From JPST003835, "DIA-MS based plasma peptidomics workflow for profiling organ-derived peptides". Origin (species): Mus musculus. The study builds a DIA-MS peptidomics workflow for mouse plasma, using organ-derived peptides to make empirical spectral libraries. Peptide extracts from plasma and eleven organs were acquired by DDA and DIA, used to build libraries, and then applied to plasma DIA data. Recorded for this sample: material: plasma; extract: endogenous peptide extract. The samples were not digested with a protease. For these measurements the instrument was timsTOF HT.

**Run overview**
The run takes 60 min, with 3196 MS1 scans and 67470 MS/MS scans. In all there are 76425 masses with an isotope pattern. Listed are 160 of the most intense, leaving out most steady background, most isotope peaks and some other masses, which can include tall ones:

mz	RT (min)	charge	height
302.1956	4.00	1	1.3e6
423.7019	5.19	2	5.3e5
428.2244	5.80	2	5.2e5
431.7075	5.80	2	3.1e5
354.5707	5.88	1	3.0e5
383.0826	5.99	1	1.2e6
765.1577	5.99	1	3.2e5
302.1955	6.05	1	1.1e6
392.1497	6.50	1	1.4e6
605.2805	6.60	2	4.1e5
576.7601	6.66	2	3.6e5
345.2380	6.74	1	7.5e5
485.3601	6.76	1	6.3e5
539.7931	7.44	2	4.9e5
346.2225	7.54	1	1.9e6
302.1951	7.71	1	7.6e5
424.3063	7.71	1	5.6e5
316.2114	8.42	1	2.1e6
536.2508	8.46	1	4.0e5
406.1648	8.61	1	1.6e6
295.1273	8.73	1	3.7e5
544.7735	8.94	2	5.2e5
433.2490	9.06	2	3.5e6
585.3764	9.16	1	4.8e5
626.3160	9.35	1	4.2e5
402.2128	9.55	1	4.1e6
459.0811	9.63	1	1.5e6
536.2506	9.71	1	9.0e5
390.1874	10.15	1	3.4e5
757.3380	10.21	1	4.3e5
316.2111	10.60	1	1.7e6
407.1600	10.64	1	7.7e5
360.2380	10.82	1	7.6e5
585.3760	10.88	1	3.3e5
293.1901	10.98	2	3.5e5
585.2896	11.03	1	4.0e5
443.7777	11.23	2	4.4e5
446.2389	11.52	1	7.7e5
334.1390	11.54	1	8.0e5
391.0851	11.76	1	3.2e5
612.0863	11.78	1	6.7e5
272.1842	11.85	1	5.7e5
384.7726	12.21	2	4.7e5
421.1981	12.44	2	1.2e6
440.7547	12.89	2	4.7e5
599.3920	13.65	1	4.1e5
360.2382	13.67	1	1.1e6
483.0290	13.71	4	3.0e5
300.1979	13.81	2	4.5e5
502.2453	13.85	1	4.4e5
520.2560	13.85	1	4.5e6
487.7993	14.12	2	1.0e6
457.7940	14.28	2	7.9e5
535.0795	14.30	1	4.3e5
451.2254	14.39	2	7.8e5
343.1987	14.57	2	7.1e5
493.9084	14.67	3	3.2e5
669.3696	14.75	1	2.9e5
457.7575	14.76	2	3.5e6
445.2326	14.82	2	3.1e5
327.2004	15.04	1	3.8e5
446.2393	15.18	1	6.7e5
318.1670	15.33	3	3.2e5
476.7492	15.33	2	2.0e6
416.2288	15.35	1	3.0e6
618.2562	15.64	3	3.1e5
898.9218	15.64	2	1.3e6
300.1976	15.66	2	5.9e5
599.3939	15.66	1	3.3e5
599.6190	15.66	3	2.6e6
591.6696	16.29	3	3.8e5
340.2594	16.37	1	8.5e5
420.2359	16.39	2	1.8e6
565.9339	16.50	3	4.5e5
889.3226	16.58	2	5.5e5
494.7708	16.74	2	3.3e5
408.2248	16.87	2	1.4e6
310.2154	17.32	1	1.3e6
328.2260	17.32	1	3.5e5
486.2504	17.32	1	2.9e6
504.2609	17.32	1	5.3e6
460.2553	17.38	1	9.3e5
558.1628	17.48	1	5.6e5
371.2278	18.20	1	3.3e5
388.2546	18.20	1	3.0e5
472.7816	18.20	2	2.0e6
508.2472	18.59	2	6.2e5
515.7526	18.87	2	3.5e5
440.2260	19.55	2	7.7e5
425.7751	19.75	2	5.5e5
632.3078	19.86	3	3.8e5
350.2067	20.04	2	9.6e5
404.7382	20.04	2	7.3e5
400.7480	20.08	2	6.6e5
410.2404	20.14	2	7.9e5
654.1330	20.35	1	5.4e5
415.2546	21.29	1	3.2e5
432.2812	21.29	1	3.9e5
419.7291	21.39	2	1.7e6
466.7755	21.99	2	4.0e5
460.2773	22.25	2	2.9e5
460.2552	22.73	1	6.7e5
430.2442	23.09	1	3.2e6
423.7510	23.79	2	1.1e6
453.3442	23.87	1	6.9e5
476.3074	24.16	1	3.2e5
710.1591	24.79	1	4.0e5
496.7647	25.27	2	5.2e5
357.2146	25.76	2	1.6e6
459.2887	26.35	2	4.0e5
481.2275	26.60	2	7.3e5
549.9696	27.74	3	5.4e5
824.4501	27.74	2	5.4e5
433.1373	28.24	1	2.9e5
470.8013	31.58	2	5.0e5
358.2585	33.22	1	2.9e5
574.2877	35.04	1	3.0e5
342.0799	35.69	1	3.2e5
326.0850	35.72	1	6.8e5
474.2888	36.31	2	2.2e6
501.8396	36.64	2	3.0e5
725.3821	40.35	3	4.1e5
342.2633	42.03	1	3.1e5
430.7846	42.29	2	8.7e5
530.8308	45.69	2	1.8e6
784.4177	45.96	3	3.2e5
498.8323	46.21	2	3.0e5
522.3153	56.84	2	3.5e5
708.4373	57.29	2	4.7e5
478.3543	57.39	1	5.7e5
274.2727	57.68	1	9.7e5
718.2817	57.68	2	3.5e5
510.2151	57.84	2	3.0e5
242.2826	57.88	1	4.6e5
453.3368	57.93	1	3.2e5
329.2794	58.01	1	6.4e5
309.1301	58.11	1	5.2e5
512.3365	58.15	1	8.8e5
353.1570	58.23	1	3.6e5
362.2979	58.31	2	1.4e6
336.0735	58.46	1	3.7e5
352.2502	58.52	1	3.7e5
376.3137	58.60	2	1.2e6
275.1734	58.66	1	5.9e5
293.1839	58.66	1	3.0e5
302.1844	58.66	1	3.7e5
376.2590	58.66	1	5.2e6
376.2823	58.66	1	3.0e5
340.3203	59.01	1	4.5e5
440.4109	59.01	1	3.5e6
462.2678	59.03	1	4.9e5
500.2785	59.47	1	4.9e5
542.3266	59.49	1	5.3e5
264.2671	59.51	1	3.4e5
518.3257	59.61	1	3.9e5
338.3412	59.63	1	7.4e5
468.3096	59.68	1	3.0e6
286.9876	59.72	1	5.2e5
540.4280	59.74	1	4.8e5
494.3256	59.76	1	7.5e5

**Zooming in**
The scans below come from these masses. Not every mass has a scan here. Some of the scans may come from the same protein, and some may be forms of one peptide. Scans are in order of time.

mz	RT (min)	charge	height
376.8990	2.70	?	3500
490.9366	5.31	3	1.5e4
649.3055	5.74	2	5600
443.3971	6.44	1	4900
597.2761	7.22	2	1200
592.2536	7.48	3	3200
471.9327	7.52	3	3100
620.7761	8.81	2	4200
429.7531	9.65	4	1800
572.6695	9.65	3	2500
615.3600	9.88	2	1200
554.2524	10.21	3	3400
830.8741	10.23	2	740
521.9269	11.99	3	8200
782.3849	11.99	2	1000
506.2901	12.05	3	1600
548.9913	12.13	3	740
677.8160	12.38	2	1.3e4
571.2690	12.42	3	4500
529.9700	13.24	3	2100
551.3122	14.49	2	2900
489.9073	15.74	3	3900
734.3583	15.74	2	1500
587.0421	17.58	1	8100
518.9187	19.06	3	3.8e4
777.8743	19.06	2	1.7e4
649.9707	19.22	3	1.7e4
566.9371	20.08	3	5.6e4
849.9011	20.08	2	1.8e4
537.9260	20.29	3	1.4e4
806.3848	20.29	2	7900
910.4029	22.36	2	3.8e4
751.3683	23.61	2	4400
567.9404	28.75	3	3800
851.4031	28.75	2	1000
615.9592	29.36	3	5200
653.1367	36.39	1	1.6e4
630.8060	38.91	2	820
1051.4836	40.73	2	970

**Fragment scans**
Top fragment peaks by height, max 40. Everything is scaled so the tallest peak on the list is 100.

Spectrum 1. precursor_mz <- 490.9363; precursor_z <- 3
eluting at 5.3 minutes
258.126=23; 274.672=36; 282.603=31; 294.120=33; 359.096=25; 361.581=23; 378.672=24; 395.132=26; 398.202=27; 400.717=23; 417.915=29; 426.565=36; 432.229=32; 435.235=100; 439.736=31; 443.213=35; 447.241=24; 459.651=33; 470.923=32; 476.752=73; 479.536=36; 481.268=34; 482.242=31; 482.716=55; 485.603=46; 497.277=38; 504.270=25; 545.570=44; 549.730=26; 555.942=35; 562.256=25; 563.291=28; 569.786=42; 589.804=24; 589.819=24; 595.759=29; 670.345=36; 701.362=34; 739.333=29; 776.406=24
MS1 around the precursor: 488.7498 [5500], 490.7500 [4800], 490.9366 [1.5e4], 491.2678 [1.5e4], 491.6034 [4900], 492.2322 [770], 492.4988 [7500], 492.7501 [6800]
Peaks accounted for:
447.241 → b(9)-NH3^2+
504.270 → y(4)
670.345 → b(13)^2+
776.406 → y(7)
Potential peptides:
1. HTGKAVTSKGDKEL (confidence 25%)
Protein: Fibrinogen alpha chain (Fga, E9PV24), if the peptide is right

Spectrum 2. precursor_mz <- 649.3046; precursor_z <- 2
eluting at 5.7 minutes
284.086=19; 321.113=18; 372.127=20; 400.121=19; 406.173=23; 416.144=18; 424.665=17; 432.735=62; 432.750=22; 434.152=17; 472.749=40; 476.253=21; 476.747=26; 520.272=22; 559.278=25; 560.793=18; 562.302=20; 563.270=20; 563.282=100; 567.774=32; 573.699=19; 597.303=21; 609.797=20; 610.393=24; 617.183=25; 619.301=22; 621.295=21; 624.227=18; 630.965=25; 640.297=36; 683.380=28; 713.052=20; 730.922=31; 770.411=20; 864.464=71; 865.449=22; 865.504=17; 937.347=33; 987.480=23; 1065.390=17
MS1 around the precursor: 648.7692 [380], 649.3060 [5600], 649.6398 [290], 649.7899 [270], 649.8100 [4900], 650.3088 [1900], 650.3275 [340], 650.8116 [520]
Peaks accounted for:
416.144 → b(5)-H2O
432.735 → y(7)^2+
434.152 → b(5)
476.253 → y(8)^2+
563.282 → y(10)^2+
640.297 → parent-H2O^2+
864.464 → y(7)
987.480 → b(10)
Potential peptides:
1. GDSSSPATRKEY (confidence 90%)
Protein: Fibrinogen alpha chain (Fga, E9PV24)

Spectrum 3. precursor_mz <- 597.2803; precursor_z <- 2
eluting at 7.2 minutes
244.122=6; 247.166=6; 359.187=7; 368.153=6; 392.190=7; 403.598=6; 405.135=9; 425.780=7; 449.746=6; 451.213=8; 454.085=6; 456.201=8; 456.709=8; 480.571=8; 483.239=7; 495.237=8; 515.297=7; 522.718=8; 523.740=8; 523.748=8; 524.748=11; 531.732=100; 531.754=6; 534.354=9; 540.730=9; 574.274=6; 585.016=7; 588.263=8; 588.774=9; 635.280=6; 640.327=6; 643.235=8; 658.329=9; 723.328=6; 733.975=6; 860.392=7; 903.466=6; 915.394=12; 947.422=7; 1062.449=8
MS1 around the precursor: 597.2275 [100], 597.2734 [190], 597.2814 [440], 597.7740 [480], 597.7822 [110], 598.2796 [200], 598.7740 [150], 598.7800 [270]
Peaks accounted for:
495.237 → y(9)^2+
522.718 → b(10)-H2O^2+
523.740 → y(10)^2+
531.732 → b(10)^2+
588.263 → parent-H2O^2+
640.327 → b(6)-H2O
658.329 → b(6)
860.392 → b(8)
947.422 → b(9)
1062.449 → b(10)
Potential peptides:
1. FGSKTHSDSDI (confidence 99%)
Protein: Fibrinogen alpha chain (Fga, E9PV24)

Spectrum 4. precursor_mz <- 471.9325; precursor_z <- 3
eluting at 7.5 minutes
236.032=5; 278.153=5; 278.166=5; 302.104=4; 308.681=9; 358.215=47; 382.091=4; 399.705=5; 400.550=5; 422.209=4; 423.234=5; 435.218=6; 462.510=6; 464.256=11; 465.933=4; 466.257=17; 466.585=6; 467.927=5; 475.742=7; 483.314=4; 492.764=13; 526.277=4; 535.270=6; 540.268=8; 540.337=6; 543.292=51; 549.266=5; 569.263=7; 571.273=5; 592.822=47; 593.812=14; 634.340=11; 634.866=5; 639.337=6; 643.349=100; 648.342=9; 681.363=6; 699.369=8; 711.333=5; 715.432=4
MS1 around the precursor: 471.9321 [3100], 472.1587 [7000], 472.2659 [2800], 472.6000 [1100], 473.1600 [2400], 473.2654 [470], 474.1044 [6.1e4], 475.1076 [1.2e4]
Peaks accounted for:
358.215 → y(6)^2+
464.256 → y(8)^2+
465.933 → parent-H2O^3+
466.257 → parent-NH3^3+
492.764 → y(9)^2+
543.292 → y(10)^2+
592.822 → y(11)^2+
634.340 → y(12)-H2O^2+
643.349 → y(12)^2+
681.363 → b(7)-H2O
699.369 → b(7)
715.432 → y(6)
Potential peptides:
1. KTVTGPDGRREVV (confidence 99%)
Protein: Fibrinogen alpha chain (Fga, E9PV24)

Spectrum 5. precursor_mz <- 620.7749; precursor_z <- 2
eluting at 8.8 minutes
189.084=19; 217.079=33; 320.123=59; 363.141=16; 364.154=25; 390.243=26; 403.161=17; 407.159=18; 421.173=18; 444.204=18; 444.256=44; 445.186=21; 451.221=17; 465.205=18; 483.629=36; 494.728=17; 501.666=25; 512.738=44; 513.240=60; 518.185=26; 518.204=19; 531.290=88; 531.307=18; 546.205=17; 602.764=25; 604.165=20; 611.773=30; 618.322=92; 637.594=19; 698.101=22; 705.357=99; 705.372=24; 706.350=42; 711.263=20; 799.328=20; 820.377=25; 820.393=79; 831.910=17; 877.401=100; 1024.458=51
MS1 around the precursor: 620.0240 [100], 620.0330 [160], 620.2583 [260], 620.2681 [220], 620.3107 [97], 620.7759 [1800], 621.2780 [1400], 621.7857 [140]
Peaks accounted for:
189.084 → a(2)
217.079 → b(2)
320.123 → internal-FGD
364.154 → b(3)
403.161 → b(4)-H2O
407.159 → internal-FGDS
421.173 → b(4)
444.256 → y(4)
512.738 → y(10)^2+
518.185 → b(5)-H2O
531.290 → y(5)
611.773 → parent-H2O^2+
618.322 → y(6)
705.357 → y(7)
820.377 → y(8)
877.401 → y(9)
1024.458 → y(10)
Potential peptides:
1. SEFGDSSSPATR (confidence 99%)
Protein: Fibrinogen alpha chain (Fga, E9PV24)

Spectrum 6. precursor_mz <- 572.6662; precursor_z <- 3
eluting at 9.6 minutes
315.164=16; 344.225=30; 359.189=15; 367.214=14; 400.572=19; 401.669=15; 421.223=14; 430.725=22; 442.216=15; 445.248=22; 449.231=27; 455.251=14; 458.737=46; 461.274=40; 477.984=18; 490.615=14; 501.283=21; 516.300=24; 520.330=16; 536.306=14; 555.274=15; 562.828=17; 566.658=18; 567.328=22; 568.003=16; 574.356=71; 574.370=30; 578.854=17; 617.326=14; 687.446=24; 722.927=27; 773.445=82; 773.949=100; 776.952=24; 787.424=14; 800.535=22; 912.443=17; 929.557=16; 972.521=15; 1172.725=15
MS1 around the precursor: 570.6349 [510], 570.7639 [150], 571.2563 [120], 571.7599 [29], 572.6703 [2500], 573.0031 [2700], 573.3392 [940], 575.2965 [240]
Peaks accounted for:
315.164 → internal-GKE
344.225 → y(6)^2+
359.189 → b(4)
458.737 → b(9)^2+
461.274 → y(4)
520.330 → y(9)-H2O^2+
562.828 → b(11)-H2O^2+
566.658 → parent-H2O^3+
574.356 → y(5)
687.446 → y(6)
722.927 → y(13)^2+
773.445 → y(14)^2+
773.949 → y(14)^2+ isotope
787.424 → b(8)
800.535 → y(7)
929.557 → y(8)
Potential peptides:
1. AVTSKGDKELLIGKEK (confidence 99%)
Protein: Fibrinogen alpha chain (Fga, E9PV24)

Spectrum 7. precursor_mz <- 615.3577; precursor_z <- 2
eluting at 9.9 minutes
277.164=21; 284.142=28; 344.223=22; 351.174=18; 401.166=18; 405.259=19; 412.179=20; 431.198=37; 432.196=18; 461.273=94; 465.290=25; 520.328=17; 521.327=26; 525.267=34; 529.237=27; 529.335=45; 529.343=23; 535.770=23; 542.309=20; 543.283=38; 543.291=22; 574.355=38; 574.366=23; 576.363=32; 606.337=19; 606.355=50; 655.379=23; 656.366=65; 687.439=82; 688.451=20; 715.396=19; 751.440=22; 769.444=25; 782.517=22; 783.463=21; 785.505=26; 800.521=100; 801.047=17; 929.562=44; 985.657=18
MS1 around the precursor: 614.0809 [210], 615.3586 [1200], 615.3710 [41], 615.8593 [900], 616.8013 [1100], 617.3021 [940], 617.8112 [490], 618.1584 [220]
Relative to scan 6, the neutral mass is about 486.28 Da lighter. Recurring here: scan 6's y(4), y(5), y(6), y(6)^2+, y(7) and y(8).
Peaks accounted for:
344.223 → y(6)^2+
412.179 → b(4)-H2O
461.273 → y(4)
465.290 → y(8)^2+
520.328 → y(9)-H2O^2+
525.267 → b(5)-H2O
529.335 → y(9)^2+
542.309 → b(10)^2+
543.283 → b(5)
574.355 → y(5)
606.355 → parent-H2O^2+
656.366 → b(6)
687.439 → y(6)
751.440 → b(7)-H2O
769.444 → b(7)
782.517 → y(7)-H2O
800.521 → y(7)
929.562 → y(8)
Potential peptides:
1. GDKELLIGKEK (confidence 99%)
Protein: Fibrinogen alpha chain (Fga, E9PV24)

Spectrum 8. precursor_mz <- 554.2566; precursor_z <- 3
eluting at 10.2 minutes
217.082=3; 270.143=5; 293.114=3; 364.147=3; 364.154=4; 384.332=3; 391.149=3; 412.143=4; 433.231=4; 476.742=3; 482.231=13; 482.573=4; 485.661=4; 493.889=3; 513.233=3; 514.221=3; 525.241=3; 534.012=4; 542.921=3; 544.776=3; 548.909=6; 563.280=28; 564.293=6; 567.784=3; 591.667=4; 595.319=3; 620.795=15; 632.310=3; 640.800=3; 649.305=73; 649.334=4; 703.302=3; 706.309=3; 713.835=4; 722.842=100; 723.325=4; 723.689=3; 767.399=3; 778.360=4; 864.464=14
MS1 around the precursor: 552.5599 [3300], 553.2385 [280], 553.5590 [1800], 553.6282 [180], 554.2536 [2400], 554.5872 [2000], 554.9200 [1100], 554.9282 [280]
Against scan 5, this peptide measures about 420.21 Da heavier. The peaks in common include that scan's b(2) and b(3). Shifted by that mass, divided by the ion's charge: scan 5's y(4) to 864.464 (y(7) here), y(10)^2+ to 722.842 (y(13)^2+ here).
Peaks accounted for:
217.082 → b(2)
270.143 → internal-PAT
293.114 → y(2)-H2O
364.147 → b(3)
482.231 → y(13)^3+
525.241 → y(14)^3+
563.280 → y(10)^2+
595.319 → y(4)
620.795 → y(11)^2+
640.800 → y(12)-NH3^2+
649.305 → y(12)^2+
713.835 → y(13)-H2O^2+
722.842 → y(13)^2+
767.399 → y(6)
778.360 → y(14)-H2O^2+
864.464 → y(7)
Potential peptides:
1. SEFGDSSSPATRKEY (confidence 99%)
Protein: Fibrinogen alpha chain (Fga, E9PV24)

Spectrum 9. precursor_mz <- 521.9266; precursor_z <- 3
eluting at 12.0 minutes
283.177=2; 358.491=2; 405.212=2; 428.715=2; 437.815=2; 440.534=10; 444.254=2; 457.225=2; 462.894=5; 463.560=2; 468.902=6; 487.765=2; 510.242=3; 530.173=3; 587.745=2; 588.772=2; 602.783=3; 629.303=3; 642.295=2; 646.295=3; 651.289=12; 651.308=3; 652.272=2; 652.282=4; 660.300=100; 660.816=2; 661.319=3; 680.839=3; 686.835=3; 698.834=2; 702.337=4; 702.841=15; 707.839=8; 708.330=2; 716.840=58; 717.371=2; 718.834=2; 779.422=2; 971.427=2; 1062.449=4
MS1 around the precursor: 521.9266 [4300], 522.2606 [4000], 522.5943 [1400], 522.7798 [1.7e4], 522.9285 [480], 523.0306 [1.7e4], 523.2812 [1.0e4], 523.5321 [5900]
Peaks accounted for:
405.212 → b(3)
602.783 → b(11)^2+
651.289 → b(12)-H2O^2+
660.300 → b(12)^2+
707.839 → b(13)-H2O^2+
708.330 → b(13)-NH3^2+
716.840 → b(13)^2+
Potential peptides:
1. KEFGSKTHSDSDIL (confidence 90%)
Protein: Fibrinogen alpha chain (Fga, E9PV24)

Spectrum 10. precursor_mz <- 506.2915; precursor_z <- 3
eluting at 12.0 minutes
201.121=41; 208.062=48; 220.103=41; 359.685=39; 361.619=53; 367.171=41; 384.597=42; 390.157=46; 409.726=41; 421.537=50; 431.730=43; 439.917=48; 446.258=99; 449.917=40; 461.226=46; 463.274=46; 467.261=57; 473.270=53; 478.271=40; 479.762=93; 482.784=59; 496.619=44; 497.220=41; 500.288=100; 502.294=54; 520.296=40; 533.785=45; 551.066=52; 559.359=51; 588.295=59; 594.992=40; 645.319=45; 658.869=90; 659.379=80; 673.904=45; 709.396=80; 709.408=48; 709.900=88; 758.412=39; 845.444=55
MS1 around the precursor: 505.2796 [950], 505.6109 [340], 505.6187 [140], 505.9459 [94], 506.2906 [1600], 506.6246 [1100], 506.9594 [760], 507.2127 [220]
Peaks accounted for:
201.121 → b(2)
446.258 → y(4)
473.270 → b(5)
479.762 → b(9)^2+
500.288 → parent-H2O^3+
588.295 → b(6)
658.869 → y(12)^2+
709.396 → y(13)^2+
709.900 → y(13)^2+ isotope
845.444 → b(8)
Potential peptides:
1. VTSKGDKELLIGKE (confidence 99%)
Protein: Fibrinogen alpha chain (Fga, E9PV24)

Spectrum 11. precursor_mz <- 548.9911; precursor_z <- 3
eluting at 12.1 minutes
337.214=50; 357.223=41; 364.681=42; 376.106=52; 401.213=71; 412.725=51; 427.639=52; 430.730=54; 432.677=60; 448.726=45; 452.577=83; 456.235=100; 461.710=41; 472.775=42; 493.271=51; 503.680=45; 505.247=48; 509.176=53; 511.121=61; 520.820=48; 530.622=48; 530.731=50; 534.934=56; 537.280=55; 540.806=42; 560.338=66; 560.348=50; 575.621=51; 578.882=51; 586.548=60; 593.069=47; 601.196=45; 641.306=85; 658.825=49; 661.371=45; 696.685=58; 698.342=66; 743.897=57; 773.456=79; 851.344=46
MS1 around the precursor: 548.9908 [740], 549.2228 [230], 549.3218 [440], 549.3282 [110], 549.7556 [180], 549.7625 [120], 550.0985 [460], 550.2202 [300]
Peaks accounted for:
337.214 → y(6)^2+
364.681 → b(7)-H2O^2+
560.338 → y(5)
Potential peptides:
1. TSKGDKELLIGKEKV (confidence 60%)
Protein: Fibrinogen alpha chain (Fga, E9PV24), if the peptide is right

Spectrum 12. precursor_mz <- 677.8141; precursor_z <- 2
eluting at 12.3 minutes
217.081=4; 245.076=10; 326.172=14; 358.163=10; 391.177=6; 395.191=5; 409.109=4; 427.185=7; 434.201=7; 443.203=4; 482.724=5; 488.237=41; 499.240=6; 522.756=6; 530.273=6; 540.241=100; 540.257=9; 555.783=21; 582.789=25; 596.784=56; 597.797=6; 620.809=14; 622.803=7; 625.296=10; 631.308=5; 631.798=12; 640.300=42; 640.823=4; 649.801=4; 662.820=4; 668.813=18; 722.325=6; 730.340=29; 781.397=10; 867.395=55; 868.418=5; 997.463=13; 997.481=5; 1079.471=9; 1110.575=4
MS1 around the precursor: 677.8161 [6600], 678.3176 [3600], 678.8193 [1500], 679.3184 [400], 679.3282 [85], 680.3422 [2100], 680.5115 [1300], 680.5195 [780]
Peaks accounted for:
217.081 → a(2)
245.076 → b(2)
326.172 → internal-PDL
358.163 → b(3)
391.177 → y(4)
427.185 → b(4)-H2O
434.201 → b(7)^2+
482.724 → b(8)^2+
488.237 → y(5)
499.240 → y(9)^2+
540.241 → b(9)^2+
555.783 → y(10)^2+
596.784 → b(10)^2+
625.296 → y(6)
631.798 → b(11)-NH3^2+
640.300 → b(11)^2+
668.813 → parent-H2O^2+
730.340 → b(6)
781.397 → y(7)
867.395 → b(7)
997.463 → y(9)
1079.471 → b(9)
1110.575 → y(10)
Potential peptides:
1. DELSERHPDLSG (confidence 99%)
Protein: Fibrinogen alpha chain (Fga, E9PV24)

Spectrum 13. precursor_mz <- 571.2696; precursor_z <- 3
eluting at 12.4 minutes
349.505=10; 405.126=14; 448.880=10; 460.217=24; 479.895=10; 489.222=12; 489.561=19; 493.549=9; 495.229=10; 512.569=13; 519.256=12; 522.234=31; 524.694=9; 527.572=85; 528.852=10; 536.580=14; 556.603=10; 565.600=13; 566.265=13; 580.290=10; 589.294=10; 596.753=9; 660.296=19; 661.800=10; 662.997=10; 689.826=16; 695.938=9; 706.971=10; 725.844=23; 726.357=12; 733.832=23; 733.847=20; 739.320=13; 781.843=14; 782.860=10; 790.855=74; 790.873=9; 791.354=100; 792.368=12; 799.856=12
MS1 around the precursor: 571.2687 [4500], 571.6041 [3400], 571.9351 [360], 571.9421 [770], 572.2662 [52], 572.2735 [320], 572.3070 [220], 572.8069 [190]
Peaks accounted for:
405.126 → internal-SDSD
495.229 → y(9)^2+
519.256 → b(4)
565.600 → parent-NH3^3+
580.290 → b(10)-NH3^2+
661.800 → y(12)^2+
689.826 → b(12)^2+
725.844 → y(13)^2+
781.843 → b(14)-H2O^2+
790.855 → b(14)^2+
790.873 → y(14)-NH3^2+
791.354 → b(14)^2+ isotope
792.368 → b(7)-H2O
Potential peptides:
1. NFKEFGSKTHSDSDI (confidence 90%)
Protein: Fibrinogen alpha chain (Fga, E9PV24)

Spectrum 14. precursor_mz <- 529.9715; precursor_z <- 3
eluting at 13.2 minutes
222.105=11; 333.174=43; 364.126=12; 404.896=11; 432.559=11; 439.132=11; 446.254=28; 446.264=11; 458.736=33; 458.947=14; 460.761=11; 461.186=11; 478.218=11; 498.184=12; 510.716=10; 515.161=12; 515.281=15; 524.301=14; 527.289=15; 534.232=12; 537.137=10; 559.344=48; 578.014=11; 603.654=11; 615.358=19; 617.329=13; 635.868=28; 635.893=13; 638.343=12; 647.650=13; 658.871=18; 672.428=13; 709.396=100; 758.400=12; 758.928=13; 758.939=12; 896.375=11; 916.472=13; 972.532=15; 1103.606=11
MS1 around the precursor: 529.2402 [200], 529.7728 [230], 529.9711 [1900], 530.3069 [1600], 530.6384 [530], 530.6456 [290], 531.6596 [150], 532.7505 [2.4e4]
Compared with scan 10, the neutral mass is about 71.04 Da heavier. Shared peaks include that scan's y(4), y(12)^2+ and y(13)^2+. Shifted by that mass, divided by the ion's charge: that scan's b(8) to 916.472 (b(9) here), b(9)^2+ to 515.281 (b(10)^2+ here).
Peaks accounted for:
333.174 → y(3)
446.264 → y(4)
458.736 → b(9)^2+
515.281 → b(10)^2+
524.301 → parent-NH3^3+
527.289 → b(6)-NH3
559.344 → y(5)
615.358 → y(11)^2+
658.871 → y(12)^2+
672.428 → y(6)
709.396 → y(13)^2+
758.928 → y(14)^2+
916.472 → b(9)
Potential peptides:
1. AVTSKGDKELLIGKE (confidence 99%)
Protein: Fibrinogen alpha chain (Fga, E9PV24)

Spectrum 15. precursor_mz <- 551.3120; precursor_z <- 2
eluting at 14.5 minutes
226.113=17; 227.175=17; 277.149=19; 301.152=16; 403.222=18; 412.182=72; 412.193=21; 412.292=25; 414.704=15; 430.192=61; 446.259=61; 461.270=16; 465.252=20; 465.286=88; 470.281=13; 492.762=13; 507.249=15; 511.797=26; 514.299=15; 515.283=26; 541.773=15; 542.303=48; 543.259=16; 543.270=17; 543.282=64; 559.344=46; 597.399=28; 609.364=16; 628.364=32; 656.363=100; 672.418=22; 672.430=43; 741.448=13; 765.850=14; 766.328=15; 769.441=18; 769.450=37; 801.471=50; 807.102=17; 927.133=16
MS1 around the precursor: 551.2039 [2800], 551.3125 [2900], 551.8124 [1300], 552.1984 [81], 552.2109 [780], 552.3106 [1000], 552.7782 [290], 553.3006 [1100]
Against scan 7, the neutral mass is about 128.09 Da lighter. The peaks in common include that scan's b(5), b(6) and b(7). Shifted by that mass, divided by the ion's charge: that scan's y(5) to 446.259 (y(4) here), y(6) to 559.344 (y(5) here), y(7) to 672.430 (y(6) here), y(8) to 801.471 (y(7) here), y(9)^2+ to 465.286 (y(8)^2+ here).
Peaks accounted for:
227.175 → internal-LL
301.152 → b(3)
412.182 → b(4)-H2O
412.292 → internal-LIGK
430.192 → b(4)
446.259 → y(4)
465.286 → y(8)^2+
515.283 → a(5)
542.303 → parent-H2O^2+
543.282 → b(5)
559.344 → y(5)
628.364 → a(6)
656.363 → b(6)
672.430 → y(6)
741.448 → a(7)
769.441 → b(7)
801.471 → y(7)
Potential peptides:
1. GDKELLIGKE (confidence 99%)
Protein: Fibrinogen alpha chain (Fga, E9PV24)

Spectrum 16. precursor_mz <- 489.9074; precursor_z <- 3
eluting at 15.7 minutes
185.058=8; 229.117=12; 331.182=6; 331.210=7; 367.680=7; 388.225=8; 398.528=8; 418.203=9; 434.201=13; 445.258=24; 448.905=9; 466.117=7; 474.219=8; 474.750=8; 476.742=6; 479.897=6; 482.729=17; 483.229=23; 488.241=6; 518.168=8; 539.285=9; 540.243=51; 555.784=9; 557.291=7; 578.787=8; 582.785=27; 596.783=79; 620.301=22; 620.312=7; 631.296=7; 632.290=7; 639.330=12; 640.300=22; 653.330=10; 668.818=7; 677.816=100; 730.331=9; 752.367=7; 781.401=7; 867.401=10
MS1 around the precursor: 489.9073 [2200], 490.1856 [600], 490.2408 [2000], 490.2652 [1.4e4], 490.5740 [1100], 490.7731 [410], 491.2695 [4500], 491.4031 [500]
Against scan 12, the neutral mass is about 113.09 Da heavier. Shared peaks include scan 12's y(5), y(7) and y(10)^2+. Moved by the same mass, divided by the ion's charge: scan 12's b(9)^2+ to 596.783 (b(10)^2+ here), b(10)^2+ to 653.330 (b(11)^2+ here).
Peaks accounted for:
229.117 → b(2)
488.241 → y(5)
555.784 → y(10)^2+
596.783 → b(10)^2+
620.301 → y(11)^2+
653.330 → b(11)^2+
668.818 → y(12)-H2O^2+
677.816 → y(12)^2+
781.401 → y(7)
Potential peptides:
1. LDELSERHPDLSG (confidence 99%)
Protein: Fibrinogen alpha chain (Fga, E9PV24)

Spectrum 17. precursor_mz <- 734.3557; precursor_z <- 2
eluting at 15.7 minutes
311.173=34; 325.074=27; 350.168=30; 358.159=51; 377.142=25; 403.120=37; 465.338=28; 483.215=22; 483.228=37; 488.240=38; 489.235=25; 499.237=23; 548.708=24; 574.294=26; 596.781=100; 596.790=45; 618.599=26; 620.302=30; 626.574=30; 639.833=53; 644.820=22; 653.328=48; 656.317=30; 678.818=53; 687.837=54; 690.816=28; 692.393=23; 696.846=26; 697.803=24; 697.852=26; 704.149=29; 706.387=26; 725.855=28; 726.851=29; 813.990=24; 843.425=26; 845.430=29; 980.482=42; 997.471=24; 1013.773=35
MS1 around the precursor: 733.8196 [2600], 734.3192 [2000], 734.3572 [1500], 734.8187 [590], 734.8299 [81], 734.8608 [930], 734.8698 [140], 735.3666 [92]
Same neutral mass as scan 16, in a different charge state and at about the same time. Shared peaks include that scan's b(10)^2+, b(11)^2+, y(5) and y(11)^2+.
Peaks accounted for:
358.159 → b(3)
488.240 → y(5)
499.237 → y(9)^2+
596.781 → b(10)^2+
620.302 → y(11)^2+
644.820 → b(11)-NH3^2+
653.328 → b(11)^2+
687.837 → b(12)-H2O^2+
696.846 → b(12)^2+
725.855 → parent-NH3^2+
843.425 → b(7)
980.482 → b(8)
997.471 → y(9)
Potential peptides:
1. LDELSERHPDLSG (confidence 99%)
Protein: Fibrinogen alpha chain (Fga, E9PV24)

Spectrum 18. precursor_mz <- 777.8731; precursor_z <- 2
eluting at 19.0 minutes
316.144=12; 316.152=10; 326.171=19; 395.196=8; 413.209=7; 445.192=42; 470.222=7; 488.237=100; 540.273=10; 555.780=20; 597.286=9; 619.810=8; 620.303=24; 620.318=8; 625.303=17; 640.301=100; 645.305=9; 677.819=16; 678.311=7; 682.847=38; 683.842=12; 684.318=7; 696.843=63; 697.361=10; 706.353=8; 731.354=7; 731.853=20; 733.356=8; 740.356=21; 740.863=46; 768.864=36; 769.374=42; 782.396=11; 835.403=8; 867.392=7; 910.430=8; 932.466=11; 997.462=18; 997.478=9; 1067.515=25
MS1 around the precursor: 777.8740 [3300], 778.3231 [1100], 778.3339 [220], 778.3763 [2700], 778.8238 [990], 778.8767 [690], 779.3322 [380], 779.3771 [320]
Against scan 16, this peptide measures about 87.03 Da heavier. Recurring here: scan 16's y(5), y(10)^2+, y(11)^2+ and y(12)^2+. Shifted by that mass, divided by the ion's charge: scan 16's b(2) to 316.152 (b(3) here), b(10)^2+ to 640.301 (b(11)^2+ here), b(11)^2+ to 696.843 (b(12)^2+ here).
Peaks accounted for:
316.152 → b(3)
326.171 → internal-PDL
445.192 → b(4)
470.222 → y(5)-H2O
488.237 → y(5)
540.273 → b(5)-H2O
555.780 → y(10)^2+
620.303 → y(11)^2+
625.303 → y(6)
640.301 → b(11)^2+
645.305 → b(6)
677.819 → y(12)^2+
696.843 → b(12)^2+
731.354 → b(13)-H2O^2+
731.853 → b(13)-NH3^2+
740.356 → b(13)^2+
768.864 → parent-H2O^2+
769.374 → parent-NH3^2+
910.430 → y(8)
997.462 → y(9)
1067.515 → b(9)
Potential peptides:
1. SLDELSERHPDLSG (confidence 99%)
Protein: Fibrinogen alpha chain (Fga, E9PV24)

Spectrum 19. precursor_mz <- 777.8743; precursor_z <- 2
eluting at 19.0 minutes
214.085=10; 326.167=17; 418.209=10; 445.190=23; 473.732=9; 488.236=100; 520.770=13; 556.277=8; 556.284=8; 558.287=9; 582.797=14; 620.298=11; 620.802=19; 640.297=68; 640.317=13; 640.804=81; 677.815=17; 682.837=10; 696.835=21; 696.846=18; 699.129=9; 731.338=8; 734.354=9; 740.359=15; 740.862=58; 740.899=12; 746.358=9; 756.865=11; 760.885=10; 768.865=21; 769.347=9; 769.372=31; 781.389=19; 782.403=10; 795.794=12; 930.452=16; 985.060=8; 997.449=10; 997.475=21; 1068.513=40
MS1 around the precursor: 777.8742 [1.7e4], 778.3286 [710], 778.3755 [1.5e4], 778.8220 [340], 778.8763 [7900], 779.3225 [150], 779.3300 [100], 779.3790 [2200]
The same precursor as scan 18 and at about the same time. Shared peaks include scan 18's b(4), b(11)^2+, b(12)^2+, b(13)^2+, y(5), y(9), y(11)^2+ and y(12)^2+.
Peaks accounted for:
445.190 → b(4)
488.236 → y(5)
558.287 → b(5)
620.298 → y(11)^2+
640.297 → b(11)^2+
640.804 → b(11)^2+ isotope
677.815 → y(12)^2+
696.846 → b(12)^2+
731.338 → b(13)-H2O^2+
734.354 → y(13)^2+
740.359 → b(13)^2+
768.865 → parent-H2O^2+
769.372 → parent-NH3^2+
781.389 → y(7)
930.452 → b(8)
997.475 → y(9)
Potential peptides:
1. SLDELSERHPDLSG (confidence 99%)
Protein: Fibrinogen alpha chain (Fga, E9PV24)

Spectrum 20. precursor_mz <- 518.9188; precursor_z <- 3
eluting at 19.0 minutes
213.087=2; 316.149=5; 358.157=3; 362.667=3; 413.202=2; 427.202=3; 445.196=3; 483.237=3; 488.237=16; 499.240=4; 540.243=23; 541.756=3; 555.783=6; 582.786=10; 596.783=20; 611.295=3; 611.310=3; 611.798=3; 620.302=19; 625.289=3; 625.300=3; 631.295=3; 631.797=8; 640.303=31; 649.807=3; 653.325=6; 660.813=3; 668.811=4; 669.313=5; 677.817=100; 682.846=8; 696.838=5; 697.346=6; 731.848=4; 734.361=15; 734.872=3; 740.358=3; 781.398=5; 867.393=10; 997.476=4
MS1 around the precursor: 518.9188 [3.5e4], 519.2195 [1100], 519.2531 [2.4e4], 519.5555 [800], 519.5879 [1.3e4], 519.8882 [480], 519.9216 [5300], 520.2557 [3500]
Same neutral mass as scan 19, in a different charge state and at about the same time. The peaks in common include scan 19's b(12)^2+, b(13)^2+, y(5), y(7), y(9), y(11)^2+, y(12)^2+ and y(13)^2+.
Peaks accounted for:
213.087 → internal-PD
316.149 → b(3)
413.202 → internal-PDLS
445.196 → b(4)
488.237 → y(5)
499.240 → y(9)^2+
555.783 → y(10)^2+
582.786 → b(10)^2+
611.295 → y(11)-H2O^2+
611.798 → y(11)-NH3^2+
620.302 → y(11)^2+
625.289 → y(6)
631.295 → b(11)-H2O^2+
631.797 → b(11)-NH3^2+
640.303 → b(11)^2+
668.811 → y(12)-H2O^2+
669.313 → y(12)-NH3^2+
677.817 → y(12)^2+
696.838 → b(12)^2+
697.346 → b(12)^2+ isotope
731.848 → b(13)-NH3^2+
734.361 → y(13)^2+
740.358 → b(13)^2+
781.398 → y(7)
997.476 → y(9)
Potential peptides:
1. SLDELSERHPDLSG (confidence 99%)
Protein: Fibrinogen alpha chain (Fga, E9PV24)

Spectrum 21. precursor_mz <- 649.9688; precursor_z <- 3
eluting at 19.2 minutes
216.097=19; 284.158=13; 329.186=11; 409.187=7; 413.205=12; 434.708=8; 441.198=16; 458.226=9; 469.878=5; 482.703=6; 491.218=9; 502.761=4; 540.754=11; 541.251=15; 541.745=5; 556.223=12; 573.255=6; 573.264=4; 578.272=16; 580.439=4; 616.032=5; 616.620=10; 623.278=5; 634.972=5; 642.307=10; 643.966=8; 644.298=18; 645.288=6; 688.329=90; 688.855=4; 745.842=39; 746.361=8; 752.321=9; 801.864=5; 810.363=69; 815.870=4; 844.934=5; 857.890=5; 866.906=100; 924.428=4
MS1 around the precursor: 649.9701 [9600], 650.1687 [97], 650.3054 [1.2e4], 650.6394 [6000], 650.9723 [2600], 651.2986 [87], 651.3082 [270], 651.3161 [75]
Peaks accounted for:
216.097 → b(2)
329.186 → b(3)
409.187 → internal-PSSH
434.708 → y(8)^2+
441.198 → b(4)-NH3
458.226 → b(4)
482.703 → b(9)-NH3^2+
491.218 → b(9)^2+
540.754 → b(10)^2+
541.251 → b(10)^2+ isotope
556.223 → b(5)-NH3
573.255 → b(5)
578.272 → y(16)^3+
642.307 → y(6)
643.966 → parent-H2O^3+
644.298 → parent-NH3^3+
645.288 → b(12)-NH3^2+
688.329 → y(13)^2+
745.842 → y(14)^2+
810.363 → y(15)^2+
857.890 → b(16)^2+
866.906 → y(16)^2+
Potential peptides:
1. TNIEDPSSHVPEFSSSSK (confidence 90%)
Protein: Fibrinogen alpha chain (Fga, E9PV24)

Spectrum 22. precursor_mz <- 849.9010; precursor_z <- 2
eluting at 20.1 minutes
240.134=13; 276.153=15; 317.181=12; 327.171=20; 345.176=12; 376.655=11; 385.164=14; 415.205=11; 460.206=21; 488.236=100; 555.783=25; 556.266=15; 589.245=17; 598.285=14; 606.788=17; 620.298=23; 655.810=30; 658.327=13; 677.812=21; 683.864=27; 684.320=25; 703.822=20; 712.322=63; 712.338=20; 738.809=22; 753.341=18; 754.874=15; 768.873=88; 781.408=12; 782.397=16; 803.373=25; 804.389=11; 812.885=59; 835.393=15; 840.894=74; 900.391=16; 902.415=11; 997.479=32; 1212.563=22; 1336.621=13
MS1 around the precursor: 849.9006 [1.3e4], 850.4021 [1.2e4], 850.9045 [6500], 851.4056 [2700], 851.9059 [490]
Relative to scan 20, the neutral mass is about 144.05 Da heavier. Recurring here: scan 20's y(5), y(7), y(9), y(10)^2+, y(11)^2+ and y(12)^2+. Moved by the same mass, divided by the ion's charge: scan 20's b(3) to 460.206 (b(5) here), b(4) to 589.245 (b(6) here), b(11)^2+ to 712.322 (b(13)^2+ here), b(12)^2+ to 768.873 (b(14)^2+ here).
Peaks accounted for:
276.153 → y(3)
317.181 → a(4)
327.171 → b(4)-H2O
345.176 → b(4)
460.206 → b(5)
488.236 → y(5)
555.783 → y(10)^2+
589.245 → b(6)
620.298 → y(11)^2+
677.812 → y(12)^2+
684.320 → b(7)-H2O
703.822 → b(13)-NH3^2+
712.322 → b(13)^2+
768.873 → b(14)^2+
781.408 → y(7)
803.373 → b(15)-H2O^2+
840.894 → parent-H2O^2+
900.391 → b(9)-H2O
997.479 → y(9)
1336.621 → y(12)-H2O
Potential peptides:
1. SGSLDELSERHPDLSG (confidence 99%)
Protein: Fibrinogen alpha chain (Fga, E9PV24)

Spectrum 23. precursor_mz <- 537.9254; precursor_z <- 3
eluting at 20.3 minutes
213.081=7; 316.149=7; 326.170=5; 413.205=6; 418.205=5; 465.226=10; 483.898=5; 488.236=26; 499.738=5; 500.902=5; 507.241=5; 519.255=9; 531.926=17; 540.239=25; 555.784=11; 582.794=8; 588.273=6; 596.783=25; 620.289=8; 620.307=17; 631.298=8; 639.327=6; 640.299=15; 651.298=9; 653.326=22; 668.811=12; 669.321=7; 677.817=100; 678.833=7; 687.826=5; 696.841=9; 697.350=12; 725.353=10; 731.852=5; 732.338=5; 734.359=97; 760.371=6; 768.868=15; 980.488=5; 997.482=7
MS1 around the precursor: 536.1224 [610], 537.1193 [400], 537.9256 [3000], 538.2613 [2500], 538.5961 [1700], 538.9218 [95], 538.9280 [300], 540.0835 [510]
Against scan 20, this peptide measures about 57.02 Da heavier. Shared peaks include that scan's y(5), y(10)^2+, y(11)^2+, y(12)^2+ and y(13)^2+. Shifted by that mass, divided by the ion's charge: scan 20's b(11)^2+ to 668.811 (b(12)^2+ here), b(12)^2+ to 725.353 (b(13)^2+ here), b(13)^2+ to 768.868 (b(14)^2+ here).
Peaks accounted for:
316.149 → internal-SLD
326.170 → internal-PDL
413.205 → internal-PDLS
488.236 → y(5)
531.926 → parent-H2O^3+
555.784 → y(10)^2+
620.307 → y(11)^2+
668.811 → b(12)^2+
677.817 → y(12)^2+
725.353 → b(13)^2+
734.359 → y(13)^2+
768.868 → b(14)^2+
Potential peptides:
1. GSLDELSERHPDLSG (confidence 99%)
Protein: Fibrinogen alpha chain (Fga, E9PV24)

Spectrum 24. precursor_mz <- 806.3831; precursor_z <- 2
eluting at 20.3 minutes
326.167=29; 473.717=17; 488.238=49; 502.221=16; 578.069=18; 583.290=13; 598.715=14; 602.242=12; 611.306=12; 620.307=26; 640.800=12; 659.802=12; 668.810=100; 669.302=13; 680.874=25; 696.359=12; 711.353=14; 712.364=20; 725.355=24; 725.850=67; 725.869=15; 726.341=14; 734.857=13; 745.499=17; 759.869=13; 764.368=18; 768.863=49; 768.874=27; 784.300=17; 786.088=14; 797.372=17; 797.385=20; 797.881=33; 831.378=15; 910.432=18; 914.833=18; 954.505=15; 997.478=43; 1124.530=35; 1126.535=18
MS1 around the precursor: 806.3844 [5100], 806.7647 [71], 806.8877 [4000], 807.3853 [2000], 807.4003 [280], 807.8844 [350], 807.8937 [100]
The same neutral mass as scan 23, in a different charge state and at about the same time. Shared peaks include scan 23's b(12)^2+, b(13)^2+, b(14)^2+, y(5) and y(11)^2+.
Peaks accounted for:
488.238 → y(5)
502.221 → b(5)
611.306 → b(11)^2+
620.307 → y(11)^2+
659.802 → b(12)-H2O^2+
668.810 → b(12)^2+
669.302 → y(12)-NH3^2+
725.355 → b(13)^2+
725.850 → y(13)-NH3^2+
759.869 → b(14)-H2O^2+
764.368 → y(7)-NH3
768.863 → b(14)^2+
797.385 → parent-H2O^2+
797.881 → parent-NH3^2+
831.378 → b(8)
910.432 → y(8)
997.478 → y(9)
1124.530 → b(10)
Potential peptides:
1. GSLDELSERHPDLSG (confidence 99%)
Protein: Fibrinogen alpha chain (Fga, E9PV24)

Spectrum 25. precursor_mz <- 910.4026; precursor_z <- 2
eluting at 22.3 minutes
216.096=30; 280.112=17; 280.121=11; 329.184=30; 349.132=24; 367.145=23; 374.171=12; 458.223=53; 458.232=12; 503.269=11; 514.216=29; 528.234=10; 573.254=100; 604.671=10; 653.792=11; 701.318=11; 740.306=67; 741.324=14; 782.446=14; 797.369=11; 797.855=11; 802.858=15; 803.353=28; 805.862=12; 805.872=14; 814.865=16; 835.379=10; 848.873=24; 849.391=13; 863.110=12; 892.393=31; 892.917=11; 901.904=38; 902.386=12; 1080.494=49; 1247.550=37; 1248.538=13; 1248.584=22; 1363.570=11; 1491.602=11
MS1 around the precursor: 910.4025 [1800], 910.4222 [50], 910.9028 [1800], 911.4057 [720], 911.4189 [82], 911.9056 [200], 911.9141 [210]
Relative to scan 21, this peptide measures about 128.09 Da lighter. The peaks in common include that scan's b(2), b(3), b(4) and b(5). Shifted by that mass, divided by the ion's charge: scan 21's y(6) to 514.216 (y(5) here), y(16)^2+ to 802.858 (y(15)^2+ here).
Peaks accounted for:
216.096 → b(2)
280.112 → y(3)
329.184 → b(3)
349.132 → y(4)-H2O
367.145 → y(4)
374.171 → internal-PEF
458.223 → b(4)
514.216 → y(5)
573.254 → b(5)
653.792 → b(12)^2+
740.306 → y(7)
802.858 → y(15)^2+
803.353 → y(15)^2+ isotope
805.862 → b(15)-NH3^2+
848.873 → b(16)-H2O^2+
901.904 → parent-NH3^2+
1080.494 → b(10)
1247.550 → y(12)
1491.602 → y(14)
Potential peptides:
1. TNIEDPSSHVPEFSSSS (confidence 99%)
Protein: Fibrinogen alpha chain (Fga, E9PV24)

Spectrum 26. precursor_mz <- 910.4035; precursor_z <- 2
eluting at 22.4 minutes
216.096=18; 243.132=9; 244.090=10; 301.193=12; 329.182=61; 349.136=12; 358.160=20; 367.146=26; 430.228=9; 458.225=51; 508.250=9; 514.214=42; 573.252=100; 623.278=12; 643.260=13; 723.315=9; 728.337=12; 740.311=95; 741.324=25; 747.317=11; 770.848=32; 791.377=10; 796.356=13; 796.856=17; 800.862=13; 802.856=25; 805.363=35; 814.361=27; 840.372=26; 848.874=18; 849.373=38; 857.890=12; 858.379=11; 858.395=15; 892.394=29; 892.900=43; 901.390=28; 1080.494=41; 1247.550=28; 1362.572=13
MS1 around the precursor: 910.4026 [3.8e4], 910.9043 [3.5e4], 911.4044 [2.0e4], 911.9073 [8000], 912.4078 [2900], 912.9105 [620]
Same precursor as scan 25 and at about the same time. The peaks in common include scan 25's b(4), b(5), b(10), y(4), y(5), y(7), y(12) and y(15)^2+.
Peaks accounted for:
216.096 → b(2)
243.132 → internal-IE
329.182 → b(3)
349.136 → y(4)-H2O
358.160 → internal-IED
367.146 → y(4)
430.228 → a(4)
458.225 → b(4)
508.250 → internal-PSSHV
514.214 → y(5)
573.252 → b(5)
643.260 → y(6)
740.311 → y(7)
770.848 → b(14)^2+
802.856 → y(15)^2+
805.363 → b(15)-H2O^2+
814.361 → b(15)^2+
848.874 → b(16)-H2O^2+
849.373 → b(16)-NH3^2+
857.890 → b(16)^2+
858.395 → b(16)^2+ isotope
901.390 → parent-H2O^2+
1080.494 → b(10)
1247.550 → y(12)
1362.572 → y(13)
Potential peptides:
1. TNIEDPSSHVPEFSSSS (confidence 99%)
Protein: Fibrinogen alpha chain (Fga, E9PV24)

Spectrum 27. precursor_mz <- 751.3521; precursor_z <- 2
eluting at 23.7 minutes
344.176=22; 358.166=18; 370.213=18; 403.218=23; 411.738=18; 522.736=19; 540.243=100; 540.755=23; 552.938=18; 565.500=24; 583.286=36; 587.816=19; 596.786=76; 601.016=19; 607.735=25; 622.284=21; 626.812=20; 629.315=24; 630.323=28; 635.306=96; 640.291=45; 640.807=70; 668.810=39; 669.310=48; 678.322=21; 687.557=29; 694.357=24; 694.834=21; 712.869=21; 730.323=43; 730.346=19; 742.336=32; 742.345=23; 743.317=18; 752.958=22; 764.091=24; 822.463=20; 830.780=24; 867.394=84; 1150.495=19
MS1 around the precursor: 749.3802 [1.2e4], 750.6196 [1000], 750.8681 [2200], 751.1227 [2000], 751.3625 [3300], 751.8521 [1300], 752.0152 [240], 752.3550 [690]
Compared with scan 12, this peptide measures about 147.08 Da heavier. The peaks in common include that scan's b(3), b(6), b(7), b(9)^2+, b(10)^2+ and b(11)^2+. Shifted by that mass, divided by the ion's charge: scan 12's y(5) to 635.306 (y(6) here), y(10)^2+ to 629.315 (y(11)^2+ here).
Peaks accounted for:
358.166 → b(3)
540.243 → b(9)^2+
596.786 → b(10)^2+
629.315 → y(11)^2+
635.306 → y(6)
640.291 → b(11)^2+
668.810 → b(12)^2+
669.310 → b(12)^2+ isotope
730.346 → b(6)
742.345 → parent-H2O^2+
867.394 → b(7)
Potential peptides:
1. DELSERHPDLSGF (confidence 98%)
Protein: Fibrinogen alpha chain (Fga, E9PV24)

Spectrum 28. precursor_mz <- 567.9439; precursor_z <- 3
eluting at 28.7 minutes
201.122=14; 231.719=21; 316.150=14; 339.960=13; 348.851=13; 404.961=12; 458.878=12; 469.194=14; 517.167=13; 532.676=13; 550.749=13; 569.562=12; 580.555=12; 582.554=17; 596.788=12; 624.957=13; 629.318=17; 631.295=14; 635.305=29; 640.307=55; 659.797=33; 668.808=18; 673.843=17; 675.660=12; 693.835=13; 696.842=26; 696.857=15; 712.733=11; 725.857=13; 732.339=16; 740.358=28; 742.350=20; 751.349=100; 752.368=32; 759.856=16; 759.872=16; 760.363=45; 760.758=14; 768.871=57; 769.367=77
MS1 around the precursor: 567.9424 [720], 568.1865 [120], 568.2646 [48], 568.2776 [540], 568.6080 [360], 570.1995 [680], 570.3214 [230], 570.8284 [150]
Relative to scan 20, this peptide measures about 147.08 Da heavier. The peaks in common include that scan's b(3), b(11)^2+, b(12)^2+ and b(13)^2+. Moved by the same mass, divided by the ion's charge: that scan's y(5) to 635.305 (y(6) here), y(10)^2+ to 629.318 (y(11)^2+ here), y(11)^2+ to 693.835 (y(12)^2+ here), y(12)^2+ to 751.349 (y(13)^2+ here).
Peaks accounted for:
201.122 → b(2)
316.150 → b(3)
629.318 → y(11)^2+
631.295 → b(11)-H2O^2+
635.305 → y(6)
640.307 → b(11)^2+
693.835 → y(12)^2+
696.842 → b(12)^2+
740.358 → b(13)^2+
742.350 → y(13)-H2O^2+
751.349 → y(13)^2+
759.856 → b(14)-H2O^2+
760.363 → b(14)-NH3^2+
768.871 → b(14)^2+
769.367 → b(14)^2+ isotope
Potential peptides:
1. SLDELSERHPDLSGF (confidence 99%)
Protein: Fibrinogen alpha chain (Fga, E9PV24)

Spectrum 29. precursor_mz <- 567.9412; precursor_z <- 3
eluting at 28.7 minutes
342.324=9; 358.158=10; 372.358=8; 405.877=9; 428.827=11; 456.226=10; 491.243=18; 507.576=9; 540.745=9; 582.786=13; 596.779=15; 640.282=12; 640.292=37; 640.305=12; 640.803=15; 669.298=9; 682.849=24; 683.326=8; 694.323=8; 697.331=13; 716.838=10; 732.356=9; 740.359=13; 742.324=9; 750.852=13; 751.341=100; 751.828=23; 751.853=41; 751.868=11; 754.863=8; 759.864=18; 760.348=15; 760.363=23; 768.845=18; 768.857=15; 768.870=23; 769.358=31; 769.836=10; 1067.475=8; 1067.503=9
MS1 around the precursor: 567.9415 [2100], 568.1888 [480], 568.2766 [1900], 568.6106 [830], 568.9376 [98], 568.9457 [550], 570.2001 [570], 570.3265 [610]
The same precursor as scan 28 and at about the same time. The peaks in common include that scan's b(11)^2+, b(13)^2+, b(14)^2+ and y(13)^2+.
Peaks accounted for:
456.226 → y(8)-NH3^2+
582.786 → b(10)^2+
640.305 → b(11)^2+
640.803 → b(11)^2+ isotope
740.359 → b(13)^2+
751.341 → y(13)^2+
759.864 → b(14)-H2O^2+
760.348 → b(14)-NH3^2+
760.363 → b(14)-H2O^2+ isotope
768.870 → b(14)^2+
1067.503 → b(9)
Potential peptides:
1. SLDELSERHPDLSGF (confidence 90%)
Protein: Fibrinogen alpha chain (Fga, E9PV24)

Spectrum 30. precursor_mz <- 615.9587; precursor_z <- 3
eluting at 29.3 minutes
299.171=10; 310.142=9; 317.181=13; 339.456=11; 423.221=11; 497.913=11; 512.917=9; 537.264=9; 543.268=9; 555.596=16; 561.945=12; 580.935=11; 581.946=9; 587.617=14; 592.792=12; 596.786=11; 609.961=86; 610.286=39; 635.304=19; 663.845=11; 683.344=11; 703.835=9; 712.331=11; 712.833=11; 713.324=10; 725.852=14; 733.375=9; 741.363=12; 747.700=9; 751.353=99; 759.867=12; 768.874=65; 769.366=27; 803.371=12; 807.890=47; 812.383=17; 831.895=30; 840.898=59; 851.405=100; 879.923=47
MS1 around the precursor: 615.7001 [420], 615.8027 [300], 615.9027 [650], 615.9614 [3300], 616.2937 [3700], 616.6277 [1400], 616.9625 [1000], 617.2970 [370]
Against scan 28, the neutral mass is about 144.04 Da heavier. The peaks in common include that scan's y(6) and y(13)^2+. Moved by the same mass, divided by the ion's charge: scan 28's b(11)^2+ to 712.331 (b(13)^2+ here), b(12)^2+ to 768.874 (b(14)^2+ here), b(13)^2+ to 812.383 (b(15)^2+ here), b(14)^2+ to 840.898 (b(16)^2+ here).
Peaks accounted for:
310.142 → y(3)
423.221 → y(4)
609.961 → parent-H2O^3+
610.286 → parent-NH3^3+
635.304 → y(6)
712.331 → b(13)^2+
712.833 → b(13)^2+ isotope
751.353 → y(13)^2+
759.867 → b(14)-H2O^2+
768.874 → b(14)^2+
803.371 → b(15)-H2O^2+
807.890 → y(14)^2+
812.383 → b(15)^2+
831.895 → b(16)-H2O^2+
840.898 → b(16)^2+
851.405 → y(15)^2+
879.923 → y(16)^2+
Potential peptides:
1. SGSLDELSERHPDLSGF (confidence 99%)
Protein: Fibrinogen alpha chain (Fga, E9PV24)

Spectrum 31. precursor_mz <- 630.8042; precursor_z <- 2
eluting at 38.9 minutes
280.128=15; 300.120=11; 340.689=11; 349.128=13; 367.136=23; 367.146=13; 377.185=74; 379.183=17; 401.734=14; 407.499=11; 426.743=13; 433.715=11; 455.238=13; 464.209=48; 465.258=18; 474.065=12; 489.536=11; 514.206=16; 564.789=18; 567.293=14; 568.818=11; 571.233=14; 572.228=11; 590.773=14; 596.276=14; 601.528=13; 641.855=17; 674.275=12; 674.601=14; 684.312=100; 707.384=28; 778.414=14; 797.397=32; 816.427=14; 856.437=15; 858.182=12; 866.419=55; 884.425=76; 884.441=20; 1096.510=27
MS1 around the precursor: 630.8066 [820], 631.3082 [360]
Peaks accounted for:
280.128 → y(2)
349.128 → b(3)-H2O
367.136 → b(3)
377.185 → y(3)
433.715 → b(8)-H2O^2+
455.238 → internal-HFGL
464.209 → y(4)
514.206 → b(4)
571.233 → b(5)
684.312 → b(6)
797.397 → b(7)
856.437 → a(8)
866.419 → b(8)-H2O
884.425 → b(8)
Potential peptides:
1. DNHFGLISPNF (confidence 99%)
Protein: Fibrinogen alpha chain (Fga, E9PV24)

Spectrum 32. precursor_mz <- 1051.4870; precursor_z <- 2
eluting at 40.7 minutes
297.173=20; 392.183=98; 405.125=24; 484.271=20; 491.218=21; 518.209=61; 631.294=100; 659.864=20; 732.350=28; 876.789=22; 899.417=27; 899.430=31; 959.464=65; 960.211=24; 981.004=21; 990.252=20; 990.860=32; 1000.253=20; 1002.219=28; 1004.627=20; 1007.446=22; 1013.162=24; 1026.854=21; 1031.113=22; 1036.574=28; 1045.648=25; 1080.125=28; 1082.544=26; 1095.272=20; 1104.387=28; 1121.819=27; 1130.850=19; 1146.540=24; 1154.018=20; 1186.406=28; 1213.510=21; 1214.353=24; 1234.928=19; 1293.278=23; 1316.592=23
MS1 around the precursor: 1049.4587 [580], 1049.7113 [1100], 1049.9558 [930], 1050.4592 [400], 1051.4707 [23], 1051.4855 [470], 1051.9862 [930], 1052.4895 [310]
Peaks accounted for:
392.183 → y(3)
405.125 → b(4)
518.209 → b(5)
631.294 → b(6)
732.350 → b(7)
899.430 → y(8)
959.464 → b(9)
Potential peptides:
1. SDSDILTNIEDPSSHVPEF (confidence 90%)
Protein: Fibrinogen alpha chain (Fga, E9PV24)

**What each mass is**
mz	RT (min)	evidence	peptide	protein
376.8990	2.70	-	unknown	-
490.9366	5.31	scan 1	HTGKAVTSKGDKEL (only a guess)	Fga, if the peptide is right
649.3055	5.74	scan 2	GDSSSPATRKEY	Fga
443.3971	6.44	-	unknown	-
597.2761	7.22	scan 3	FGSKTHSDSDI	Fga
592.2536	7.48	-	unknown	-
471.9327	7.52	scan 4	KTVTGPDGRREVV	Fga
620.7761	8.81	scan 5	SEFGDSSSPATR	Fga
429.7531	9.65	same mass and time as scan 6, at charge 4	AVTSKGDKELLIGKEK	Fga
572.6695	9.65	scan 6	AVTSKGDKELLIGKEK	Fga
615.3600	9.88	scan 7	GDKELLIGKEK	Fga
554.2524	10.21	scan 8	SEFGDSSSPATRKEY	Fga
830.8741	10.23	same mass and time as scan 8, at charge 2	SEFGDSSSPATRKEY	Fga
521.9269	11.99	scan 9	KEFGSKTHSDSDIL	Fga
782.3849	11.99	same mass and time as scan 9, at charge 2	KEFGSKTHSDSDIL	Fga
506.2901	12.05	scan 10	VTSKGDKELLIGKE	Fga
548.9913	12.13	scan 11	TSKGDKELLIGKEKV (uncertain)	Fga, if the peptide is right
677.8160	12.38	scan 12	DELSERHPDLSG	Fga
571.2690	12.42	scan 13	NFKEFGSKTHSDSDI	Fga
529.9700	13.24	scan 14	AVTSKGDKELLIGKE	Fga
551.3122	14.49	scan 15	GDKELLIGKE	Fga
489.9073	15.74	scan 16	LDELSERHPDLSG	Fga
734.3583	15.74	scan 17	LDELSERHPDLSG	Fga
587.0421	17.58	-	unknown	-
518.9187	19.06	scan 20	SLDELSERHPDLSG	Fga
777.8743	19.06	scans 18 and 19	SLDELSERHPDLSG	Fga
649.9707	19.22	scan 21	TNIEDPSSHVPEFSSSSK	Fga
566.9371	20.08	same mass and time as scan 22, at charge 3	SGSLDELSERHPDLSG	Fga
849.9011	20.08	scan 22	SGSLDELSERHPDLSG	Fga
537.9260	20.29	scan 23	GSLDELSERHPDLSG	Fga
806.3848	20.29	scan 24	GSLDELSERHPDLSG	Fga
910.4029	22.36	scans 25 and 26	TNIEDPSSHVPEFSSSS	Fga
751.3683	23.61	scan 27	DELSERHPDLSGF	Fga
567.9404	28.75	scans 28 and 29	SLDELSERHPDLSGF	Fga
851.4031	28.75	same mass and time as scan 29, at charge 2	SLDELSERHPDLSGF	Fga
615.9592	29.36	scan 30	SGSLDELSERHPDLSGF	Fga
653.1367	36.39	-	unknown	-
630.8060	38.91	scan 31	DNHFGLISPNF	Fga
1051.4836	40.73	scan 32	SDSDILTNIEDPSSHVPEF	Fga

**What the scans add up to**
- Scans 2, 3, 4, 5, 6, 7, 8, 9, 10, 12, 13, 14, 15, 16, 17, 18, 19, 20, 21, 22, 23, 24, 25, 26, 27, 28, 29, 30, 31 and 32: 24 peptides of Fibrinogen alpha chain (Fga, E9PV24). These scans cover residues 361-375, 380-395, 414-426, 451-467 and 469-511 of its 789 residues. Scans 1 and 11 may belong here too.